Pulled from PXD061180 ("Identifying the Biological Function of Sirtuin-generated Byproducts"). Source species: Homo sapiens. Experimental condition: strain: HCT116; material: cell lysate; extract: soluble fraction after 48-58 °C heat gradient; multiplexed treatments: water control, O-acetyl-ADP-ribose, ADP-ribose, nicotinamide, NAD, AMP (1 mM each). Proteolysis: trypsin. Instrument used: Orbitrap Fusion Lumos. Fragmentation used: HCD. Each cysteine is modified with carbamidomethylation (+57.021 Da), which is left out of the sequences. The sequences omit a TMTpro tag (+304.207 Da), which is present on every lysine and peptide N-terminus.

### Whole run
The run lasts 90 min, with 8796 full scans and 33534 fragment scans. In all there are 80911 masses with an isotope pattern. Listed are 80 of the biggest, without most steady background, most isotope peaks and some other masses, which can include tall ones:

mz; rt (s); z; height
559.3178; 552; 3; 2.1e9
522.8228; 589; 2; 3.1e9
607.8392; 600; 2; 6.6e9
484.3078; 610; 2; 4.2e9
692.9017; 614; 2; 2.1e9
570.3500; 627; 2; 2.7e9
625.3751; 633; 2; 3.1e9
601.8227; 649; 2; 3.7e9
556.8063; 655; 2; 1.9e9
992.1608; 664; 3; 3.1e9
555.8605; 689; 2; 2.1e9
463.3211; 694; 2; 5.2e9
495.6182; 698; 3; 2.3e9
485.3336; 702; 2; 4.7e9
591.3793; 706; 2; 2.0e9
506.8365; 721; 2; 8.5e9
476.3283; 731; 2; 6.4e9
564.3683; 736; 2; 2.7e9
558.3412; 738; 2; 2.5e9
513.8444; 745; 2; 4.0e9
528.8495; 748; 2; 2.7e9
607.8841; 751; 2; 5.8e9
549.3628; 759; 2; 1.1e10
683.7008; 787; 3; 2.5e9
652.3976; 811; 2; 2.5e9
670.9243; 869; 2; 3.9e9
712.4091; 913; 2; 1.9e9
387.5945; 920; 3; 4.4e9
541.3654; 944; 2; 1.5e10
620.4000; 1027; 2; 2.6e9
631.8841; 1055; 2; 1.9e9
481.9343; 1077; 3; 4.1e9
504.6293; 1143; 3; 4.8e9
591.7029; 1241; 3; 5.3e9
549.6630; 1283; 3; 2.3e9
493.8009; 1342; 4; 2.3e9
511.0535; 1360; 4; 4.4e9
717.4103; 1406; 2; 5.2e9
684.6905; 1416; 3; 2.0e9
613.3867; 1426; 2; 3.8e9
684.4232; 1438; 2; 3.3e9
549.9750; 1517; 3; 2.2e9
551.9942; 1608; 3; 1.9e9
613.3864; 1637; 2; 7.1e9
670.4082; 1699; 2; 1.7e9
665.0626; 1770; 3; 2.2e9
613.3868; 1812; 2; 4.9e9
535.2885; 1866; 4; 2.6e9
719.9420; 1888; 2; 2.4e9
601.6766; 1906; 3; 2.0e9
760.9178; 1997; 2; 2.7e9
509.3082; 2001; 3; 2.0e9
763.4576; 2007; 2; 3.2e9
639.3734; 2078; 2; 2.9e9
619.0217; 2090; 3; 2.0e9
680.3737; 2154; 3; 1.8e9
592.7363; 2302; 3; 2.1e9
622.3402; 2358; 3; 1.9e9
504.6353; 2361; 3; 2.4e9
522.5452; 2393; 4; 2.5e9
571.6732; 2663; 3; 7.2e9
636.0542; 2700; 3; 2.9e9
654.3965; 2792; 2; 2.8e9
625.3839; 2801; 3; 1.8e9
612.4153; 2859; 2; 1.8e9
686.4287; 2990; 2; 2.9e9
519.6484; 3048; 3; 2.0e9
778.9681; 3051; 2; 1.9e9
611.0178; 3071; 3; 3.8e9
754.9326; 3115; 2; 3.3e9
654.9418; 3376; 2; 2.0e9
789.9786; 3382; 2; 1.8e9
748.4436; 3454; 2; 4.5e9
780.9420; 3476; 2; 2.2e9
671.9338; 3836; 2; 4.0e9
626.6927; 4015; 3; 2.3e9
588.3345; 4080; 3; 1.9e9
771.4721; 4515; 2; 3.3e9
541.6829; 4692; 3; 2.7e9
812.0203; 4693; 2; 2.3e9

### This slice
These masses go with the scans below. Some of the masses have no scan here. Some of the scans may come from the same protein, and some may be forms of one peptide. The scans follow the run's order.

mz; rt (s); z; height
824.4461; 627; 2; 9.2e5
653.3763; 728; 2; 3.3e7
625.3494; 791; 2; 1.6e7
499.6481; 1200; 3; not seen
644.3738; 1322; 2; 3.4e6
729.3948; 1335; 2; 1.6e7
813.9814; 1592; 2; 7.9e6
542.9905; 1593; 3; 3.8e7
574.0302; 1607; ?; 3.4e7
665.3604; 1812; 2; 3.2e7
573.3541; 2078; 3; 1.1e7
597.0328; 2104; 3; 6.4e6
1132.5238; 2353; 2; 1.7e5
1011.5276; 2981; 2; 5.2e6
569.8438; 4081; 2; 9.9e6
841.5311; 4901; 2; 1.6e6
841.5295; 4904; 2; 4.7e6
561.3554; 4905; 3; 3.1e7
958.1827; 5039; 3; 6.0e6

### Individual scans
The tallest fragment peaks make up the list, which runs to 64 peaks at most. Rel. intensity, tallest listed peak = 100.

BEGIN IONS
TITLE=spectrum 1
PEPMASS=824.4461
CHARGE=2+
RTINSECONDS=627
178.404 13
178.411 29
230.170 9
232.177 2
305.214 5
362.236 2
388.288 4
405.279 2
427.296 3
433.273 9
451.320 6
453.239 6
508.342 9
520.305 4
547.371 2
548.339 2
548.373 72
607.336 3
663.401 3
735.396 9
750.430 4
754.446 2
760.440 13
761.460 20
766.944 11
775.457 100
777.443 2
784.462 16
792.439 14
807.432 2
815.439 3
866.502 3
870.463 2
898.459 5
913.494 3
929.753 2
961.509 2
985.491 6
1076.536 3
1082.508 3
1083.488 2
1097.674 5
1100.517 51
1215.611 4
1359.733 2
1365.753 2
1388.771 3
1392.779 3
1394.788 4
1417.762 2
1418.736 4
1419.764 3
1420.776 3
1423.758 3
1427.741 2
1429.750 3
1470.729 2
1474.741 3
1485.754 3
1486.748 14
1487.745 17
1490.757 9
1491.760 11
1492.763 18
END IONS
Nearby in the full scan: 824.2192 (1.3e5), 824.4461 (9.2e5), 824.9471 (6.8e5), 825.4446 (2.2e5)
Peptide call: QSSQYSDPK (almost certain, 99%)
Protein: Katanin p60 ATPase-containing subunit A1 (KATNA1, O75449)
Fragment matches: 451.320 [y1]; 548.373 [y2]; 663.401 [y3]; 750.430 [y4]; 913.494 [y5]; 1215.611 [y8]; 433.273 [b1]; 520.305 [b2]; 607.336 [b3]; 735.396 [b4]; 898.459 [b5]; 985.491 [b6]; 1100.517 [b7]; 1082.508 [b7-H2O]; 1083.488 [b7-NH3]; 405.279 [a1]; 870.463 [a5]; 815.439 [p-H2O(2+)]; 305.214 [whole tag]

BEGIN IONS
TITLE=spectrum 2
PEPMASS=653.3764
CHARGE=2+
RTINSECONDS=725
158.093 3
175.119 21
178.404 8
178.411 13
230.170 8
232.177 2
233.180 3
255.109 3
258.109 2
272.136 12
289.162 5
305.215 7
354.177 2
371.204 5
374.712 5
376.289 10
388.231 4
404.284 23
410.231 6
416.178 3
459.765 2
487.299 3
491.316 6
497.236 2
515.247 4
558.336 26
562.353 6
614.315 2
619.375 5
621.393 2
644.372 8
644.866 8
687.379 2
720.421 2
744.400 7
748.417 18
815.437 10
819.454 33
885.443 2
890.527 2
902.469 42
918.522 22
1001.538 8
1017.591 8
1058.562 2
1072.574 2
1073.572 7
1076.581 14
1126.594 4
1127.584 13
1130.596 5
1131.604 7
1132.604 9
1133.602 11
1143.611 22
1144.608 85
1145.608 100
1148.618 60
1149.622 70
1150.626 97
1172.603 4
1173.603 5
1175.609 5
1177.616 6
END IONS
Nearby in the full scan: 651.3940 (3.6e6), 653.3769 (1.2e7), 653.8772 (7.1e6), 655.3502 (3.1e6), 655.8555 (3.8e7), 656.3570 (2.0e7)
Peptide call: VSAGEAVVNR (almost certain, 99%)
Protein: Proteasome subunit beta type-9 (PSMB9, P28065)
Fragment matches: 175.119 [y1]; 289.162 [y2]; 388.231 [y3]; 487.299 [y4]; 558.336 [y5]; 687.379 [y6]; 744.400 [y7]; 815.437 [y8]; 902.469 [y9]; 404.284 [b1]; 491.316 [b2]; 562.353 [b3]; 619.375 [b4]; 748.417 [b5]; 819.454 [b6]; 918.522 [b7]; 1017.591 [b8]; 158.093 [y1-NH3]; 272.136 [y2-NH3]; 371.204 [y3-NH3]; 885.443 [y9-NH3]; 376.289 [a1]; 720.421 [a5]; 890.527 [a7]; 644.372 [p-H2O(2+)]; 644.866 [p-NH3(2+)]; 258.109 [internal AGE]; 305.215 [whole tag]

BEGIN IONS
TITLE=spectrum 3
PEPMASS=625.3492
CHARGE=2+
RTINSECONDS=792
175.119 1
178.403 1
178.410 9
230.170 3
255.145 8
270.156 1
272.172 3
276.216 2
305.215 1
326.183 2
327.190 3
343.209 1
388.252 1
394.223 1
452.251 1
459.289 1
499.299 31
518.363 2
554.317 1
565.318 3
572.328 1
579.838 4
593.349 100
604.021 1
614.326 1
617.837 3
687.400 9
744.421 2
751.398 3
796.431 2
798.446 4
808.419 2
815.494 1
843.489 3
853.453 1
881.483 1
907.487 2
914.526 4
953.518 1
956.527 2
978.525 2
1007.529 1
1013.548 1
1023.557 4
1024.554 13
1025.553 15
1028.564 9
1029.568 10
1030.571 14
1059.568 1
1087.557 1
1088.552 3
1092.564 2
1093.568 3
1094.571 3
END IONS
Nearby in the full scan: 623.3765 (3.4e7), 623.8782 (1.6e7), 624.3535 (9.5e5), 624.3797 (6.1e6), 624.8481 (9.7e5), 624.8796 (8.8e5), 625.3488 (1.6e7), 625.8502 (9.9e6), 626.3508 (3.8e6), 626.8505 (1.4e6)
Peptide call: M(ox)AIDGVAPR (almost certain, 99%)
Protein: 5'-3' exoribonuclease 2 (XRN2, Q9H0D6)
Fragment matches: 175.119 [y1]; 272.172 [y2]; 343.209 [y3]; 499.299 [y5]; 614.326 [y6]; 798.446 [y8]; 452.251 [b1]; 751.398 [b4]; 808.419 [b5]; 907.487 [b6]; 978.525 [b7]; 255.145 [y2-NH3]; 326.183 [y3-NH3]; 459.289 [b2-CH4SO]; 687.400 [b4-CH4SO]; 744.421 [b5-CH4SO]; 843.489 [b6-CH4SO]; 914.526 [b7-CH4SO]; 593.349 [p-CH4SO(2+)]; 305.215 [whole tag]

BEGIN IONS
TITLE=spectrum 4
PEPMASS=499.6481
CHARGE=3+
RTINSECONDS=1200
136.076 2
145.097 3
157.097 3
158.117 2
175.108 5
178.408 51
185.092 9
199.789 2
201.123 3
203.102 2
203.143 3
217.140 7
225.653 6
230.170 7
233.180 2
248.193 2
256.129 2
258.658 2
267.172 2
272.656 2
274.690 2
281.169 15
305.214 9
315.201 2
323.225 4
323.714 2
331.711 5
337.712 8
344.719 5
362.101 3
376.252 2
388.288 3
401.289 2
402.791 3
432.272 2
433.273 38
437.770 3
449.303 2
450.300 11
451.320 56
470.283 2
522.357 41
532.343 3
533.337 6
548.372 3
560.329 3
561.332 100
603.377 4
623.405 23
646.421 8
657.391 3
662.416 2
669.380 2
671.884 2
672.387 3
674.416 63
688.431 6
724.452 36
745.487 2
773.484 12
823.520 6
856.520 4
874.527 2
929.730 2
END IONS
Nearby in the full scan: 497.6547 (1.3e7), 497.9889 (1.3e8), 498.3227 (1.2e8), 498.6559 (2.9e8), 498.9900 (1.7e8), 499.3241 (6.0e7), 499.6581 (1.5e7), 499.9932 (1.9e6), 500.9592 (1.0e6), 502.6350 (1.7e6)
Peptide call: QQLVTTAK (almost certain, 99%)
Protein: Probable helicase with zinc finger domain (HELZ, P42694)
Fragment matches: 451.320 [y1]; 522.357 [y2]; 623.405 [y3]; 724.452 [y4]; 823.520 [y5]; 433.273 [b1]; 561.332 [b2]; 674.416 [b3]; 773.484 [b4]; 874.527 [b5]; 657.391 [b3-NH3]; 856.520 [b5-H2O]; 533.337 [a2]; 646.421 [a3]; 745.487 [a4]; 175.108 [internal TT-CO]; 185.092 [internal TT-H2O]; 201.123 [internal VT]; 203.102 [internal TT]; 305.214 [whole tag]

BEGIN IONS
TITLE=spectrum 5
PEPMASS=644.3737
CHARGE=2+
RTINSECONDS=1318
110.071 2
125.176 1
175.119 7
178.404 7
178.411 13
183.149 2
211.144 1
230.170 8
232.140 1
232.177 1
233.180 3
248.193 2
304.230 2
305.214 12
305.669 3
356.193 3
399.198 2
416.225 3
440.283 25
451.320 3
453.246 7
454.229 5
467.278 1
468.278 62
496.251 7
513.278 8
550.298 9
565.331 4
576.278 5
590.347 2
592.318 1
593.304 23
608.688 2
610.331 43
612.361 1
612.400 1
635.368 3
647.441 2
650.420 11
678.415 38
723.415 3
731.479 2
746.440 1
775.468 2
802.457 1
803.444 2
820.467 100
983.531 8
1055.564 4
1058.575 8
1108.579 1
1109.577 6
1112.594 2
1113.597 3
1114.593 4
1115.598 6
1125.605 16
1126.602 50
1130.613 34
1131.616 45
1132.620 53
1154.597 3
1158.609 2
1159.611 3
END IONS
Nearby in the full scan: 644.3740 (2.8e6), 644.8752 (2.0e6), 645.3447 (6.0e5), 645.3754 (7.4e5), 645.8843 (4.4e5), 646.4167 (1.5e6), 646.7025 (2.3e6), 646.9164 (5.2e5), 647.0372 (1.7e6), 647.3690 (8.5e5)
Peptide call: YPLPPPSGR (almost certain, 99%)
Protein: 5'-3' exoribonuclease 2 (XRN2, Q9H0D6)
Fragment matches: 175.119 [y1]; 232.140 [y2]; 416.225 [y4]; 513.278 [y5]; 610.331 [y6]; 305.669 [y6(2+)]; 723.415 [y7]; 820.467 [y8]; 468.278 [b1]; 565.331 [b2]; 678.415 [b3]; 775.468 [b4]; 399.198 [y4-NH3]; 496.251 [y5-NH3]; 592.318 [y6-H2O]; 593.304 [y6-NH3]; 802.457 [y8-H2O]; 803.444 [y8-NH3]; 440.283 [a1]; 650.420 [a3]; 635.368 [p-H2O(2+)]; 183.149 [internal PL-CO]; 211.144 [internal PL]; 305.214 [whole tag]

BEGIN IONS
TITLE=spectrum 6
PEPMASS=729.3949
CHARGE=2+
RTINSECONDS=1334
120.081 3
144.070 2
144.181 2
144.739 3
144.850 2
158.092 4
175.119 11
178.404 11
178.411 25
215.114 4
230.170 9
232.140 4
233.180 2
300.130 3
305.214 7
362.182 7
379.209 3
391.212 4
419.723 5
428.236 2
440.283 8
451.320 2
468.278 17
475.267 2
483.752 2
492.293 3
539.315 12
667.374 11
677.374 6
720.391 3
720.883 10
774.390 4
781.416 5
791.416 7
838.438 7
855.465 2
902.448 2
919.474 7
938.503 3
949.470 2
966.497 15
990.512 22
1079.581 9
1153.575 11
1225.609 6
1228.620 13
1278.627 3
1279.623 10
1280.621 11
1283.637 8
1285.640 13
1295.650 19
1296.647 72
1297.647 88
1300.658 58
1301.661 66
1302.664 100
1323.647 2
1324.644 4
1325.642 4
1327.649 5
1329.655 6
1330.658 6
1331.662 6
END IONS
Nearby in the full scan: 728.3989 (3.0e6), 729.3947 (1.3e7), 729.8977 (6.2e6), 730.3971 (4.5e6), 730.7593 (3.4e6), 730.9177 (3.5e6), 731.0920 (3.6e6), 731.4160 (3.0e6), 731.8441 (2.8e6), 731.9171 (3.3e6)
Peptide call: YAQNGQLFGR (almost certain, 99%)
Protein: Probable helicase with zinc finger domain (HELZ, P42694)
Fragment matches: 175.119 [y1]; 232.140 [y2]; 379.209 [y3]; 492.293 [y4]; 677.374 [y6]; 791.416 [y7]; 919.474 [y8]; 990.512 [y9]; 468.278 [b1]; 539.315 [b2]; 667.374 [b3]; 781.416 [b4]; 838.438 [b5]; 966.497 [b6]; 1079.581 [b7]; 158.092 [y1-NH3]; 215.114 [y2-NH3]; 362.182 [y3-NH3]; 475.267 [y4-NH3]; 774.390 [y7-NH3]; 902.448 [y8-NH3]; 949.470 [b6-NH3]; 440.283 [a1]; 938.503 [a6]; 720.391 [p-H2O(2+)]; 720.883 [p-NH3(2+)]; 300.130 [internal QNG]; 120.081 [F immonium]; 305.214 [whole tag]

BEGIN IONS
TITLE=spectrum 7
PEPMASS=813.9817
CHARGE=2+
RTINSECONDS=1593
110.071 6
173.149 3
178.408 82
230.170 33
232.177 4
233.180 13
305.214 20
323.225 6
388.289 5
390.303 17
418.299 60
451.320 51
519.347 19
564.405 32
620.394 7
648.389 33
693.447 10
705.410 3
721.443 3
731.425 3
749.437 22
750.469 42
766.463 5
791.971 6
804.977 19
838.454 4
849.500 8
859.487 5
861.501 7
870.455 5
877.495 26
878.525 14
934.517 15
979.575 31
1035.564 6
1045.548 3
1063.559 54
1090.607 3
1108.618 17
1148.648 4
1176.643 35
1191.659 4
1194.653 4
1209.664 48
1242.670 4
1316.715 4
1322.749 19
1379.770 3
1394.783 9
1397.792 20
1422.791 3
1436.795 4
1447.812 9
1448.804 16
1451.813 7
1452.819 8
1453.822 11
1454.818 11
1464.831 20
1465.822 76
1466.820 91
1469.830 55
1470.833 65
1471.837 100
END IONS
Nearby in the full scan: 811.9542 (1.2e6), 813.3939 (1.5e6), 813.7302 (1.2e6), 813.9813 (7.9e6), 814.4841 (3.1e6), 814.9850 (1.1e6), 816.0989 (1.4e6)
Peptide call: LTETQGELK (almost certain, 99%)
Protein: Small kinetochore-associated protein (KNSTRN, Q9Y448)
Fragment matches: 451.320 [y1]; 564.405 [y2]; 693.447 [y3]; 750.469 [y4]; 878.525 [y5]; 979.575 [y6]; 1108.618 [y7]; 1209.664 [y8]; 418.299 [b1]; 519.347 [b2]; 648.389 [b3]; 749.437 [b4]; 877.495 [b5]; 934.517 [b6]; 1063.559 [b7]; 1176.643 [b8]; 861.501 [y5-NH3]; 1090.607 [y7-H2O]; 1191.659 [y8-H2O]; 731.425 [b4-H2O]; 859.487 [b5-H2O]; 1045.548 [b7-H2O]; 390.303 [a1]; 620.394 [a3]; 721.443 [a4]; 849.500 [a5]; 1035.564 [a7]; 1148.648 [a8]; 804.977 [p-H2O(2+)]; 305.214 [whole tag]

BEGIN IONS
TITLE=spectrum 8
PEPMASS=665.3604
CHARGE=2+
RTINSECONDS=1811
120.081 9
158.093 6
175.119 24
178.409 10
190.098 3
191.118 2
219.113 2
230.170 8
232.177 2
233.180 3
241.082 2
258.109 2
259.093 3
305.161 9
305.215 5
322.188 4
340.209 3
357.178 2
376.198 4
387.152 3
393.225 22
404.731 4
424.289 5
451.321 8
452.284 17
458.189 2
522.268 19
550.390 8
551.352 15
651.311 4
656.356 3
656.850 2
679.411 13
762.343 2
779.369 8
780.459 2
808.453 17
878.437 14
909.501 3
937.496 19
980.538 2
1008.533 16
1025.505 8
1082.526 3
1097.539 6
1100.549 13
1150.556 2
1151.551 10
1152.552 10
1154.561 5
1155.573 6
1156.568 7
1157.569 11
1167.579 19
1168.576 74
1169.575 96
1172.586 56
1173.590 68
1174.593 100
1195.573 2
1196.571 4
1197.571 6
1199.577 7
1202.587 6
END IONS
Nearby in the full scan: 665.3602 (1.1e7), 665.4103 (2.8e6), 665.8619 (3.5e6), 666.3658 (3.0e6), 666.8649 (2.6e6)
Peptide call: FVQEEAFR (almost certain, 99%)
Protein: Centrosomal protein of 97 kDa (CEP97, Q8IW35)
Fragment matches: 175.119 [y1]; 322.188 [y2]; 393.225 [y3]; 522.268 [y4]; 651.311 [y5]; 779.369 [y6]; 878.437 [y7]; 452.284 [b1]; 551.352 [b2]; 679.411 [b3]; 808.453 [b4]; 937.496 [b5]; 1008.533 [b6]; 158.093 [y1-NH3]; 305.161 [y2-NH3]; 376.198 [y3-NH3]; 762.343 [y6-NH3]; 424.289 [a1]; 780.459 [a4]; 909.501 [a5]; 980.538 [a6]; 656.356 [p-H2O(2+)]; 656.850 [p-NH3(2+)]; 357.178 [internal VQE]; 387.152 [internal QEE]; 458.189 [internal QEEA]; 120.081 [F immonium]; 305.215 [whole tag]

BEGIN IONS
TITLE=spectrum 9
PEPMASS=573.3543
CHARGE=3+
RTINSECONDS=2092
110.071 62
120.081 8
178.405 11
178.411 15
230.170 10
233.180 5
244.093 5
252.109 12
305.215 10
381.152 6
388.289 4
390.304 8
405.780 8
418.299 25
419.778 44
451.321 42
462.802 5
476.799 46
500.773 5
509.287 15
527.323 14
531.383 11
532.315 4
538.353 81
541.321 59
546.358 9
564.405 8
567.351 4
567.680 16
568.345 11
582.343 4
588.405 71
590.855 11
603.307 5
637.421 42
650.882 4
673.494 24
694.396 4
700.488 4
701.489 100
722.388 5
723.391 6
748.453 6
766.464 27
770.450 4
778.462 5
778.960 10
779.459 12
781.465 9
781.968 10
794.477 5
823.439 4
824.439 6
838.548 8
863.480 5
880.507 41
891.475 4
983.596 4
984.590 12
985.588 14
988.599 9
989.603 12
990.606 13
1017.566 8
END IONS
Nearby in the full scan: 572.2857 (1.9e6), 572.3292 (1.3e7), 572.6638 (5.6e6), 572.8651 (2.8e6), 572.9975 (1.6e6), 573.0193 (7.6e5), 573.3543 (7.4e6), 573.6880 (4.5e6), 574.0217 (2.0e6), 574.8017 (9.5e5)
Peptide call: ILGIHNEVSK (almost certain, 99%)
Protein: Alpha-actinin-1 (ACTN1, P12814)
Fragment matches: 451.321 [y1]; 538.353 [y2]; 637.421 [y3]; 766.464 [y4]; 880.507 [y5]; 1017.566 [y6]; 509.287 [y6(2+)]; 650.882 [y9(2+)]; 418.299 [b1]; 531.383 [b2]; 588.405 [b3]; 701.489 [b4]; 838.548 [b5]; 419.778 [b5(2+)]; 476.799 [b6(2+)]; 541.321 [b7(2+)]; 590.855 [b8(2+)]; 748.453 [y4-H2O]; 863.480 [y5-NH3]; 500.773 [y6-NH3(2+)]; 532.315 [b7-H2O(2+)]; 582.343 [b8-NH3(2+)]; 390.304 [a1]; 673.494 [a4]; 567.351 [p-H2O(3+)]; 567.680 [p-NH3(3+)]; 244.093 [internal NE]; 252.109 [internal HN]; 381.152 [internal HNE]; 110.071 [H immonium]; 305.215 [whole tag]

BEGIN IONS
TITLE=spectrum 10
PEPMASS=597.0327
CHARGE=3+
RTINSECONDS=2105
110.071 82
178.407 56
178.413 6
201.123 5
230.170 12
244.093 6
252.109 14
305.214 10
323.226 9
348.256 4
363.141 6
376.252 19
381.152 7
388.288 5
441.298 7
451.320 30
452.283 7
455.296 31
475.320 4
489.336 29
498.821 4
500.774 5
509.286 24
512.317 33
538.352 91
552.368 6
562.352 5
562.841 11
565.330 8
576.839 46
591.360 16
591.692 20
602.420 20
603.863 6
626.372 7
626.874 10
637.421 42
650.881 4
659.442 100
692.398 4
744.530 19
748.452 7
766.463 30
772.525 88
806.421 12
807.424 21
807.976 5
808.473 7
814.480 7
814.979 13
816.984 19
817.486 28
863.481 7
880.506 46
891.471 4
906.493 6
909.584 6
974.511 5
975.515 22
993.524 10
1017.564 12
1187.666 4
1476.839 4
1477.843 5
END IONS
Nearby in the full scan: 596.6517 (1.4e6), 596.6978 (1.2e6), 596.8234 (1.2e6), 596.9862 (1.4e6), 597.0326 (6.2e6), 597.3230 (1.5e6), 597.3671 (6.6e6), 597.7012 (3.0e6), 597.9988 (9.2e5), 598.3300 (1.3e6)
Compared with scan 9, this peptide measures about 71.04 Da heavier. The peaks in common include scan 9's y1, y2, y3, y4, y5, y6, y6(2+) and y9(2+). Moved by the same mass: scan 9's b1 to 489.336 (b2 here), b2 to 602.420 (b3 here), b3 to 659.442 (b4 here), b4 to 772.525 (b5 here), b5 to 909.584 (b6 here).
Peptide call: AILGIHNEVSK (almost certain, 99%)
Protein: Alpha-actinin-1 (ACTN1, P12814)
Fragment matches: 451.320 [y1]; 538.352 [y2]; 637.421 [y3]; 766.463 [y4]; 880.506 [y5]; 1017.564 [y6]; 509.286 [y6(2+)]; 1187.666 [y8]; 650.881 [y9(2+)]; 376.252 [b1]; 489.336 [b2]; 602.420 [b3]; 659.442 [b4]; 772.525 [b5]; 909.584 [b6]; 455.296 [b6(2+)]; 512.317 [b7(2+)]; 576.839 [b8(2+)]; 626.372 [b9(2+)]; 748.452 [y4-H2O]; 863.481 [y5-NH3]; 500.774 [y6-NH3(2+)]; 348.256 [a1]; 744.530 [a5]; 591.360 [p-NH3(3+)]; 244.093 [internal NE]; 252.109 [internal HN]; 363.141 [internal HNE-H2O]; 381.152 [internal HNE]; 110.071 [H immonium]; 305.214 [whole tag]; 591.692 [p-NH3(3+) 13C]; 626.874 [b9(2+) 13C]

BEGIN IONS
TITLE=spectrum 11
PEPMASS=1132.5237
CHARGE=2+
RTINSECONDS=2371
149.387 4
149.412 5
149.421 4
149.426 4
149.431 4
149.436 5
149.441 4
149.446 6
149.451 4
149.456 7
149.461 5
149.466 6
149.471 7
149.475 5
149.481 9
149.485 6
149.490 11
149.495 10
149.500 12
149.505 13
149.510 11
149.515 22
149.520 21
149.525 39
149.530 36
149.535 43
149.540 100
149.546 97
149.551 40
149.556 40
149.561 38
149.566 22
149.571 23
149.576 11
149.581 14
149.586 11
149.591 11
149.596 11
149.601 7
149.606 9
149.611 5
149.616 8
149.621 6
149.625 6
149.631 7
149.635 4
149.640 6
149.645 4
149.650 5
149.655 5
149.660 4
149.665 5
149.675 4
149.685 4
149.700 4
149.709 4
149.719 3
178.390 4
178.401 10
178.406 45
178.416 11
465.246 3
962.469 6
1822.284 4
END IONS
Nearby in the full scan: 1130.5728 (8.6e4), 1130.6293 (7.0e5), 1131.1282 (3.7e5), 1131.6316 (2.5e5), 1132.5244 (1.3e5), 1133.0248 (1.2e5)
Peptide call: CVYCVNSDNSGWTEIR (about even, 60%)
Protein: PRELI domain-containing protein 1, mitochondrial (PRELID1, Q9Y255), if the peptide is right
Fragment matches: 962.469 [y8]; 465.246 [b1]

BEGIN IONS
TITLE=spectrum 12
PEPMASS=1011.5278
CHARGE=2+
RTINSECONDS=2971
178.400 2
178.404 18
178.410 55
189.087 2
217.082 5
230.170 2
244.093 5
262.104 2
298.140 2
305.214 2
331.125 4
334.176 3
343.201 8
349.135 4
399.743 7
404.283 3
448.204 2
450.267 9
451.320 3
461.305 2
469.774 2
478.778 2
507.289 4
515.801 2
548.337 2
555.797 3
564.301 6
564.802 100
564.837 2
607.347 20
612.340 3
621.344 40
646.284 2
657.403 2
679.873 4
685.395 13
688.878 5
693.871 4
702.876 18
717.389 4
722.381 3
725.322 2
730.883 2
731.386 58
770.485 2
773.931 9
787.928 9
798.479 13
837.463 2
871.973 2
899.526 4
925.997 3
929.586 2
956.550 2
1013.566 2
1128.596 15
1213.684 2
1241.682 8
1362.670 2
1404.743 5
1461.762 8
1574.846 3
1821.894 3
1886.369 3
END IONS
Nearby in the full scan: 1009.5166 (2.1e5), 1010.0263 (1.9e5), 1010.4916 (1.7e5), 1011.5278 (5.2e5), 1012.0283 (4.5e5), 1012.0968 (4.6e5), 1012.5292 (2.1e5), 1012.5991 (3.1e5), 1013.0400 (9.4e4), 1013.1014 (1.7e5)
Peptide call: VGSHITGGDIYGIVSEN (almost certain, 99%)
Protein: V-type proton ATPase catalytic subunit A (ATP6V1A, P38606)
Fragment matches: 262.104 [y2]; 349.135 [y3]; 448.204 [y4]; 404.283 [b1]; 461.305 [b2]; 548.337 [b3]; 685.395 [b4]; 798.479 [b5]; 899.526 [b6]; 956.550 [b7]; 1013.566 [b8]; 507.289 [b8(2+)]; 1128.596 [b9]; 564.802 [b9(2+)]; 1241.682 [b10]; 621.344 [b10(2+)]; 1404.743 [b11]; 702.876 [b11(2+)]; 1461.762 [b12]; 731.386 [b12(2+)]; 1574.846 [b13]; 787.928 [b13(2+)]; 837.463 [b14(2+)]; 244.093 [y2-H2O]; 331.125 [y3-H2O]; 555.797 [b9-H2O(2+)]; 612.340 [b10-H2O(2+)]; 693.871 [b11-H2O(2+)]; 722.381 [b12-H2O(2+)]; 871.973 [b15-H2O(2+)]; 657.403 [a4]; 770.485 [a5]; 1213.684 [a10]; 189.087 [internal SE-CO]; 217.082 [internal SE]; 334.176 [internal IYG]; 305.214 [whole tag]

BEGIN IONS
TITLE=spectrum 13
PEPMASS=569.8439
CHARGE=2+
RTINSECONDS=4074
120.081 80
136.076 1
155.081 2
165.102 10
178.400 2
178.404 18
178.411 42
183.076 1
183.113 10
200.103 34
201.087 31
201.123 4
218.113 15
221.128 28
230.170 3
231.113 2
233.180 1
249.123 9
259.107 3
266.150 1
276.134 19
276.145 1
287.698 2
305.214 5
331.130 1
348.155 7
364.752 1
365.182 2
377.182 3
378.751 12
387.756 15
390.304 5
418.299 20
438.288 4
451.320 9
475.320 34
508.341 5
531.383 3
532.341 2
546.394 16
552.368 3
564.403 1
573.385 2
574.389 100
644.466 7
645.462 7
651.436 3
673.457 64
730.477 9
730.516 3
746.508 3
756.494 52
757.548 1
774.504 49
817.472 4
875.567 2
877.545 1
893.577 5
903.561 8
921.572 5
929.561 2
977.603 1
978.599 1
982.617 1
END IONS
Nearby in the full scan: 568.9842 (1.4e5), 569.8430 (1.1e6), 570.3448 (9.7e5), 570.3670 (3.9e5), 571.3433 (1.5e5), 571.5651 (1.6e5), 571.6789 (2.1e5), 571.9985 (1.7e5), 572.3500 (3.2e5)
Peptide call: LGVVTFQA (almost certain, 99%)
Protein: Alpha-actinin-1 (ACTN1, P12814)
Fragment matches: 218.113 [y2]; 365.182 [y3]; 418.299 [b1]; 475.320 [b2]; 574.389 [b3]; 673.457 [b4]; 774.504 [b5]; 921.572 [b6]; 200.103 [y2-H2O]; 201.087 [y2-NH3]; 348.155 [y3-NH3]; 756.494 [b5-H2O]; 903.561 [b6-H2O]; 390.304 [a1]; 546.394 [a3]; 645.462 [a4]; 746.508 [a5]; 893.577 [a6]; 183.113 [internal VT-H2O]; 201.123 [internal VT]; 221.128 [internal TF-CO]; 231.113 [internal TF-H2O]; 249.123 [internal TF]; 276.134 [internal FQ]; 377.182 [internal TFQ]; 120.081 [F immonium]; 305.214 [whole tag]

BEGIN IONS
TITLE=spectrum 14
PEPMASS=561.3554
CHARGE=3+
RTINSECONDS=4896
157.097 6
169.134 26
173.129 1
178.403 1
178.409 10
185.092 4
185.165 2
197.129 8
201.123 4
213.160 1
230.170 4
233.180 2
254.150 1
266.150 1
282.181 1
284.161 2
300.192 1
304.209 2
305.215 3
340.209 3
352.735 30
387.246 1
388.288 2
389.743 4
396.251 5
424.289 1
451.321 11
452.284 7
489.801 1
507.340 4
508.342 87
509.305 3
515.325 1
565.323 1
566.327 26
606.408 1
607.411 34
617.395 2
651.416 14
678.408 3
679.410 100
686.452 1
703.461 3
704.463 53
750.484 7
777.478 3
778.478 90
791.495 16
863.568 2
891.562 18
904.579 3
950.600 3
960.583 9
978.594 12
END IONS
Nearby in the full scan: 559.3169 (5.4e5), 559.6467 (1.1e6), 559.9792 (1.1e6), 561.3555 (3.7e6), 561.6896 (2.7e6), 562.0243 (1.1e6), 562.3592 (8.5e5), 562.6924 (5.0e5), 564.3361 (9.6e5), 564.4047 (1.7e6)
Peptide call: FGGLVLSPVGK (almost certain, 99%)
Protein: 18S rRNA aminocarboxypropyltransferase (TSR3, Q9UJK0)
Fragment matches: 451.321 [y1]; 508.342 [y2]; 607.411 [y3]; 304.209 [y3(2+)]; 704.463 [y4]; 352.735 [y4(2+)]; 791.495 [y5]; 396.251 [y5(2+)]; 904.579 [y6]; 452.284 [b1]; 509.305 [b2]; 566.327 [b3]; 679.410 [b4]; 778.478 [b5]; 891.562 [b6]; 978.594 [b7]; 686.452 [y4-H2O]; 387.246 [y5-H2O(2+)]; 960.583 [b7-H2O]; 424.289 [a1]; 651.416 [a4]; 750.484 [a5]; 863.568 [a6]; 950.600 [a7]; 157.097 [internal VG]; 169.134 [internal PV-CO]; 173.129 [internal LS-CO]; 185.092 [internal SP]; 185.165 [internal LV-CO]; 197.129 [internal PV]; 201.123 [internal LS]; 213.160 [internal LV]; 254.150 [internal PVG]; 266.150 [internal SPV-H2O]; 282.181 [internal VLS-H2O]; 284.161 [internal SPV]; 300.192 [internal VLS]; 305.215 [whole tag]

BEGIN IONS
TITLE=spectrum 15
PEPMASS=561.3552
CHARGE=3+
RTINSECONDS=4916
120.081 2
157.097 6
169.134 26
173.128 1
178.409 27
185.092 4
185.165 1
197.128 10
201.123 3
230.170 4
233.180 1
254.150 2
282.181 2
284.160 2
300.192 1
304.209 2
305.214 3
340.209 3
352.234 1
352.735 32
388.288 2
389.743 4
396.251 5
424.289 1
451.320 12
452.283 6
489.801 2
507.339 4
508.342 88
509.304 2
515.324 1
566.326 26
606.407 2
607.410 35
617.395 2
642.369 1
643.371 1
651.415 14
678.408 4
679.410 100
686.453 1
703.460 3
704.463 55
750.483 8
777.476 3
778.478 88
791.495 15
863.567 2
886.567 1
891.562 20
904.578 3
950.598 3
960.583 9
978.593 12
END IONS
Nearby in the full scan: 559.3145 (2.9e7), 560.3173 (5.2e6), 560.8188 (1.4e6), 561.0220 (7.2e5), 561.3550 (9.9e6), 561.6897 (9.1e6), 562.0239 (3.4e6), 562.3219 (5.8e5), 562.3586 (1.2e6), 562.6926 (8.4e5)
Same precursor as scan 14 and at about the same time. Recurring here: that scan's y2, y3, y3(2+), y4, y4(2+), y5, y5(2+) and y6.
Peptide call: FGGLVLSPVGK (almost certain, 99%)
Protein: 18S rRNA aminocarboxypropyltransferase (TSR3, Q9UJK0)
Fragment matches: 451.320 [y1]; 508.342 [y2]; 607.410 [y3]; 304.209 [y3(2+)]; 704.463 [y4]; 352.735 [y4(2+)]; 791.495 [y5]; 396.251 [y5(2+)]; 904.578 [y6]; 452.283 [b1]; 509.304 [b2]; 566.326 [b3]; 679.410 [b4]; 778.478 [b5]; 891.562 [b6]; 978.593 [b7]; 686.453 [y4-H2O]; 886.567 [y6-H2O]; 960.583 [b7-H2O]; 424.289 [a1]; 651.415 [a4]; 750.483 [a5]; 863.567 [a6]; 950.598 [a7]; 157.097 [internal VG]; 169.134 [internal PV-CO]; 173.128 [internal LS-CO]; 185.092 [internal SP]; 197.128 [internal PV]; 201.123 [internal LS]; 254.150 [internal PVG]; 282.181 [internal VLS-H2O]; 284.160 [internal SPV]; 300.192 [internal VLS]; 120.081 [F immonium]; 305.214 [whole tag]

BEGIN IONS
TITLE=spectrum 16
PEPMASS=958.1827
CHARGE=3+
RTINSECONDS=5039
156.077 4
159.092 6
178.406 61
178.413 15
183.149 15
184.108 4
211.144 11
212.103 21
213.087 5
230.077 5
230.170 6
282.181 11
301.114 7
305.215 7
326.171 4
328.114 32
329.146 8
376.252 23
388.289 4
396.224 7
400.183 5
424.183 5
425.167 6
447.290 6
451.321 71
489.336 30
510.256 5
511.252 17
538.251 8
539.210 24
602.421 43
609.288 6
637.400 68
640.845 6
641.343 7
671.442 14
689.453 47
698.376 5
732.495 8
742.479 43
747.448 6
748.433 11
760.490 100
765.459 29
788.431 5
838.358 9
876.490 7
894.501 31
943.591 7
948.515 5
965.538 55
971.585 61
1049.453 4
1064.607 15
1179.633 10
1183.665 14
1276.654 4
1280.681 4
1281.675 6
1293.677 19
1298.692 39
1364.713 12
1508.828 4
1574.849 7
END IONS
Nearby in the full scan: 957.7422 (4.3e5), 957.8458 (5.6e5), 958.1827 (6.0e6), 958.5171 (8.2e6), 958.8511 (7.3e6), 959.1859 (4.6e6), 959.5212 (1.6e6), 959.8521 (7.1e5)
Peptide call: ALLSAPNPDDPLANDVAEQWK (almost certain, 99%)
Protein: Ubiquitin-conjugating enzyme E2 N (UBE2N, P61088)
Fragment matches: 451.321 [y1]; 637.400 [y2]; 765.459 [y3]; 894.501 [y4]; 965.538 [y5]; 1064.607 [y6]; 1179.633 [y7]; 1293.677 [y8]; 1364.713 [y9]; 1574.849 [y11]; 376.252 [b1]; 489.336 [b2]; 602.421 [b3]; 689.453 [b4]; 760.490 [b5]; 971.585 [b7]; 1183.665 [b9]; 1298.692 [b10]; 1508.828 [b12]; 747.448 [y3-H2O]; 748.433 [y3-NH3]; 876.490 [y4-H2O]; 948.515 [y5-NH3]; 1276.654 [y8-NH3]; 671.442 [b4-H2O]; 742.479 [b5-H2O]; 1280.681 [b10-H2O]; 1281.675 [b10-NH3]; 732.495 [a5]; 943.591 [a7]; 183.149 [internal PL-CO]; 184.108 [internal PN-CO]; 211.144 [internal PL]; 212.103 [internal PN]; 213.087 [internal PD]; 230.077 [internal ND]; 282.181 [internal PLA]; 301.114 [internal AND]; 326.171 [internal DPL]; 328.114 [internal PDD]; 329.146 [internal NDV]; 396.224 [internal PLAN]; 400.183 [internal ANDV]; 424.183 [internal PNPD]; 425.167 [internal PDDP]; 511.252 [internal PLAND]; 538.251 [internal PDDPL]; 539.210 [internal PNPDD]; 609.288 [internal PDDPLA]; 159.092 [W immonium]; 305.215 [whole tag]

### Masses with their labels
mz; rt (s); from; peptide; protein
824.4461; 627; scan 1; QSSQYSDPK; KATNA1
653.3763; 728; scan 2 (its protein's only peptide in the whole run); VSAGEAVVNR; PSMB9 (rests on one peptide)
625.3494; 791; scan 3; M(ox)AIDGVAPR; XRN2
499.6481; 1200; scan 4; QQLVTTAK; HELZ
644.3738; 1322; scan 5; YPLPPPSGR; XRN2
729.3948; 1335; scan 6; YAQNGQLFGR; HELZ
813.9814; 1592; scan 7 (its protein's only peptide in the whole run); LTETQGELK; KNSTRN (rests on one peptide)
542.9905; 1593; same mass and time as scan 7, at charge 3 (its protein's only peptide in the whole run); LTETQGELK; KNSTRN (rests on one peptide)
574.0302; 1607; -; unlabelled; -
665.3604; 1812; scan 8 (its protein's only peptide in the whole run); FVQEEAFR; CEP97 (rests on one peptide)
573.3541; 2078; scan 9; ILGIHNEVSK; ACTN1
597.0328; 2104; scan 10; AILGIHNEVSK; ACTN1
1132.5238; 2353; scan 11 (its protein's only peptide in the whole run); CVYCVNSDNSGWTEIR (uncertain); PRELID1, if the peptide is right (rests on one peptide)
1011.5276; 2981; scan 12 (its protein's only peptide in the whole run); VGSHITGGDIYGIVSEN; ATP6V1A (rests on one peptide)
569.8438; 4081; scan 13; LGVVTFQA; ACTN1
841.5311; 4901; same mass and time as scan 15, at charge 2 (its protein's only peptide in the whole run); FGGLVLSPVGK; TSR3 (rests on one peptide)
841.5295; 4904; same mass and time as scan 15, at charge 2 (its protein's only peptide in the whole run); FGGLVLSPVGK; TSR3 (rests on one peptide)
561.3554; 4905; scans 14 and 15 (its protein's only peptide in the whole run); FGGLVLSPVGK; TSR3 (rests on one peptide)
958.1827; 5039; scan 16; ALLSAPNPDDPLANDVAEQWK; UBE2N

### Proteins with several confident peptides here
- Scans 3 and 5: 2 peptides of 5'-3' exoribonuclease 2 (XRN2, Q9H0D6). These scans cover residues 100-108 and 938-946 of its 950 residues.
- Scans 4 and 6: 2 peptides of Probable helicase with zinc finger domain (HELZ, P42694). These scans cover residues 397-404 and 501-510 of its 1942 residues.
- Scans 9, 10 and 13: 3 peptides of Alpha-actinin-1 (ACTN1, P12814). These scans cover residues 567-577 and 804-811 of its 892 residues.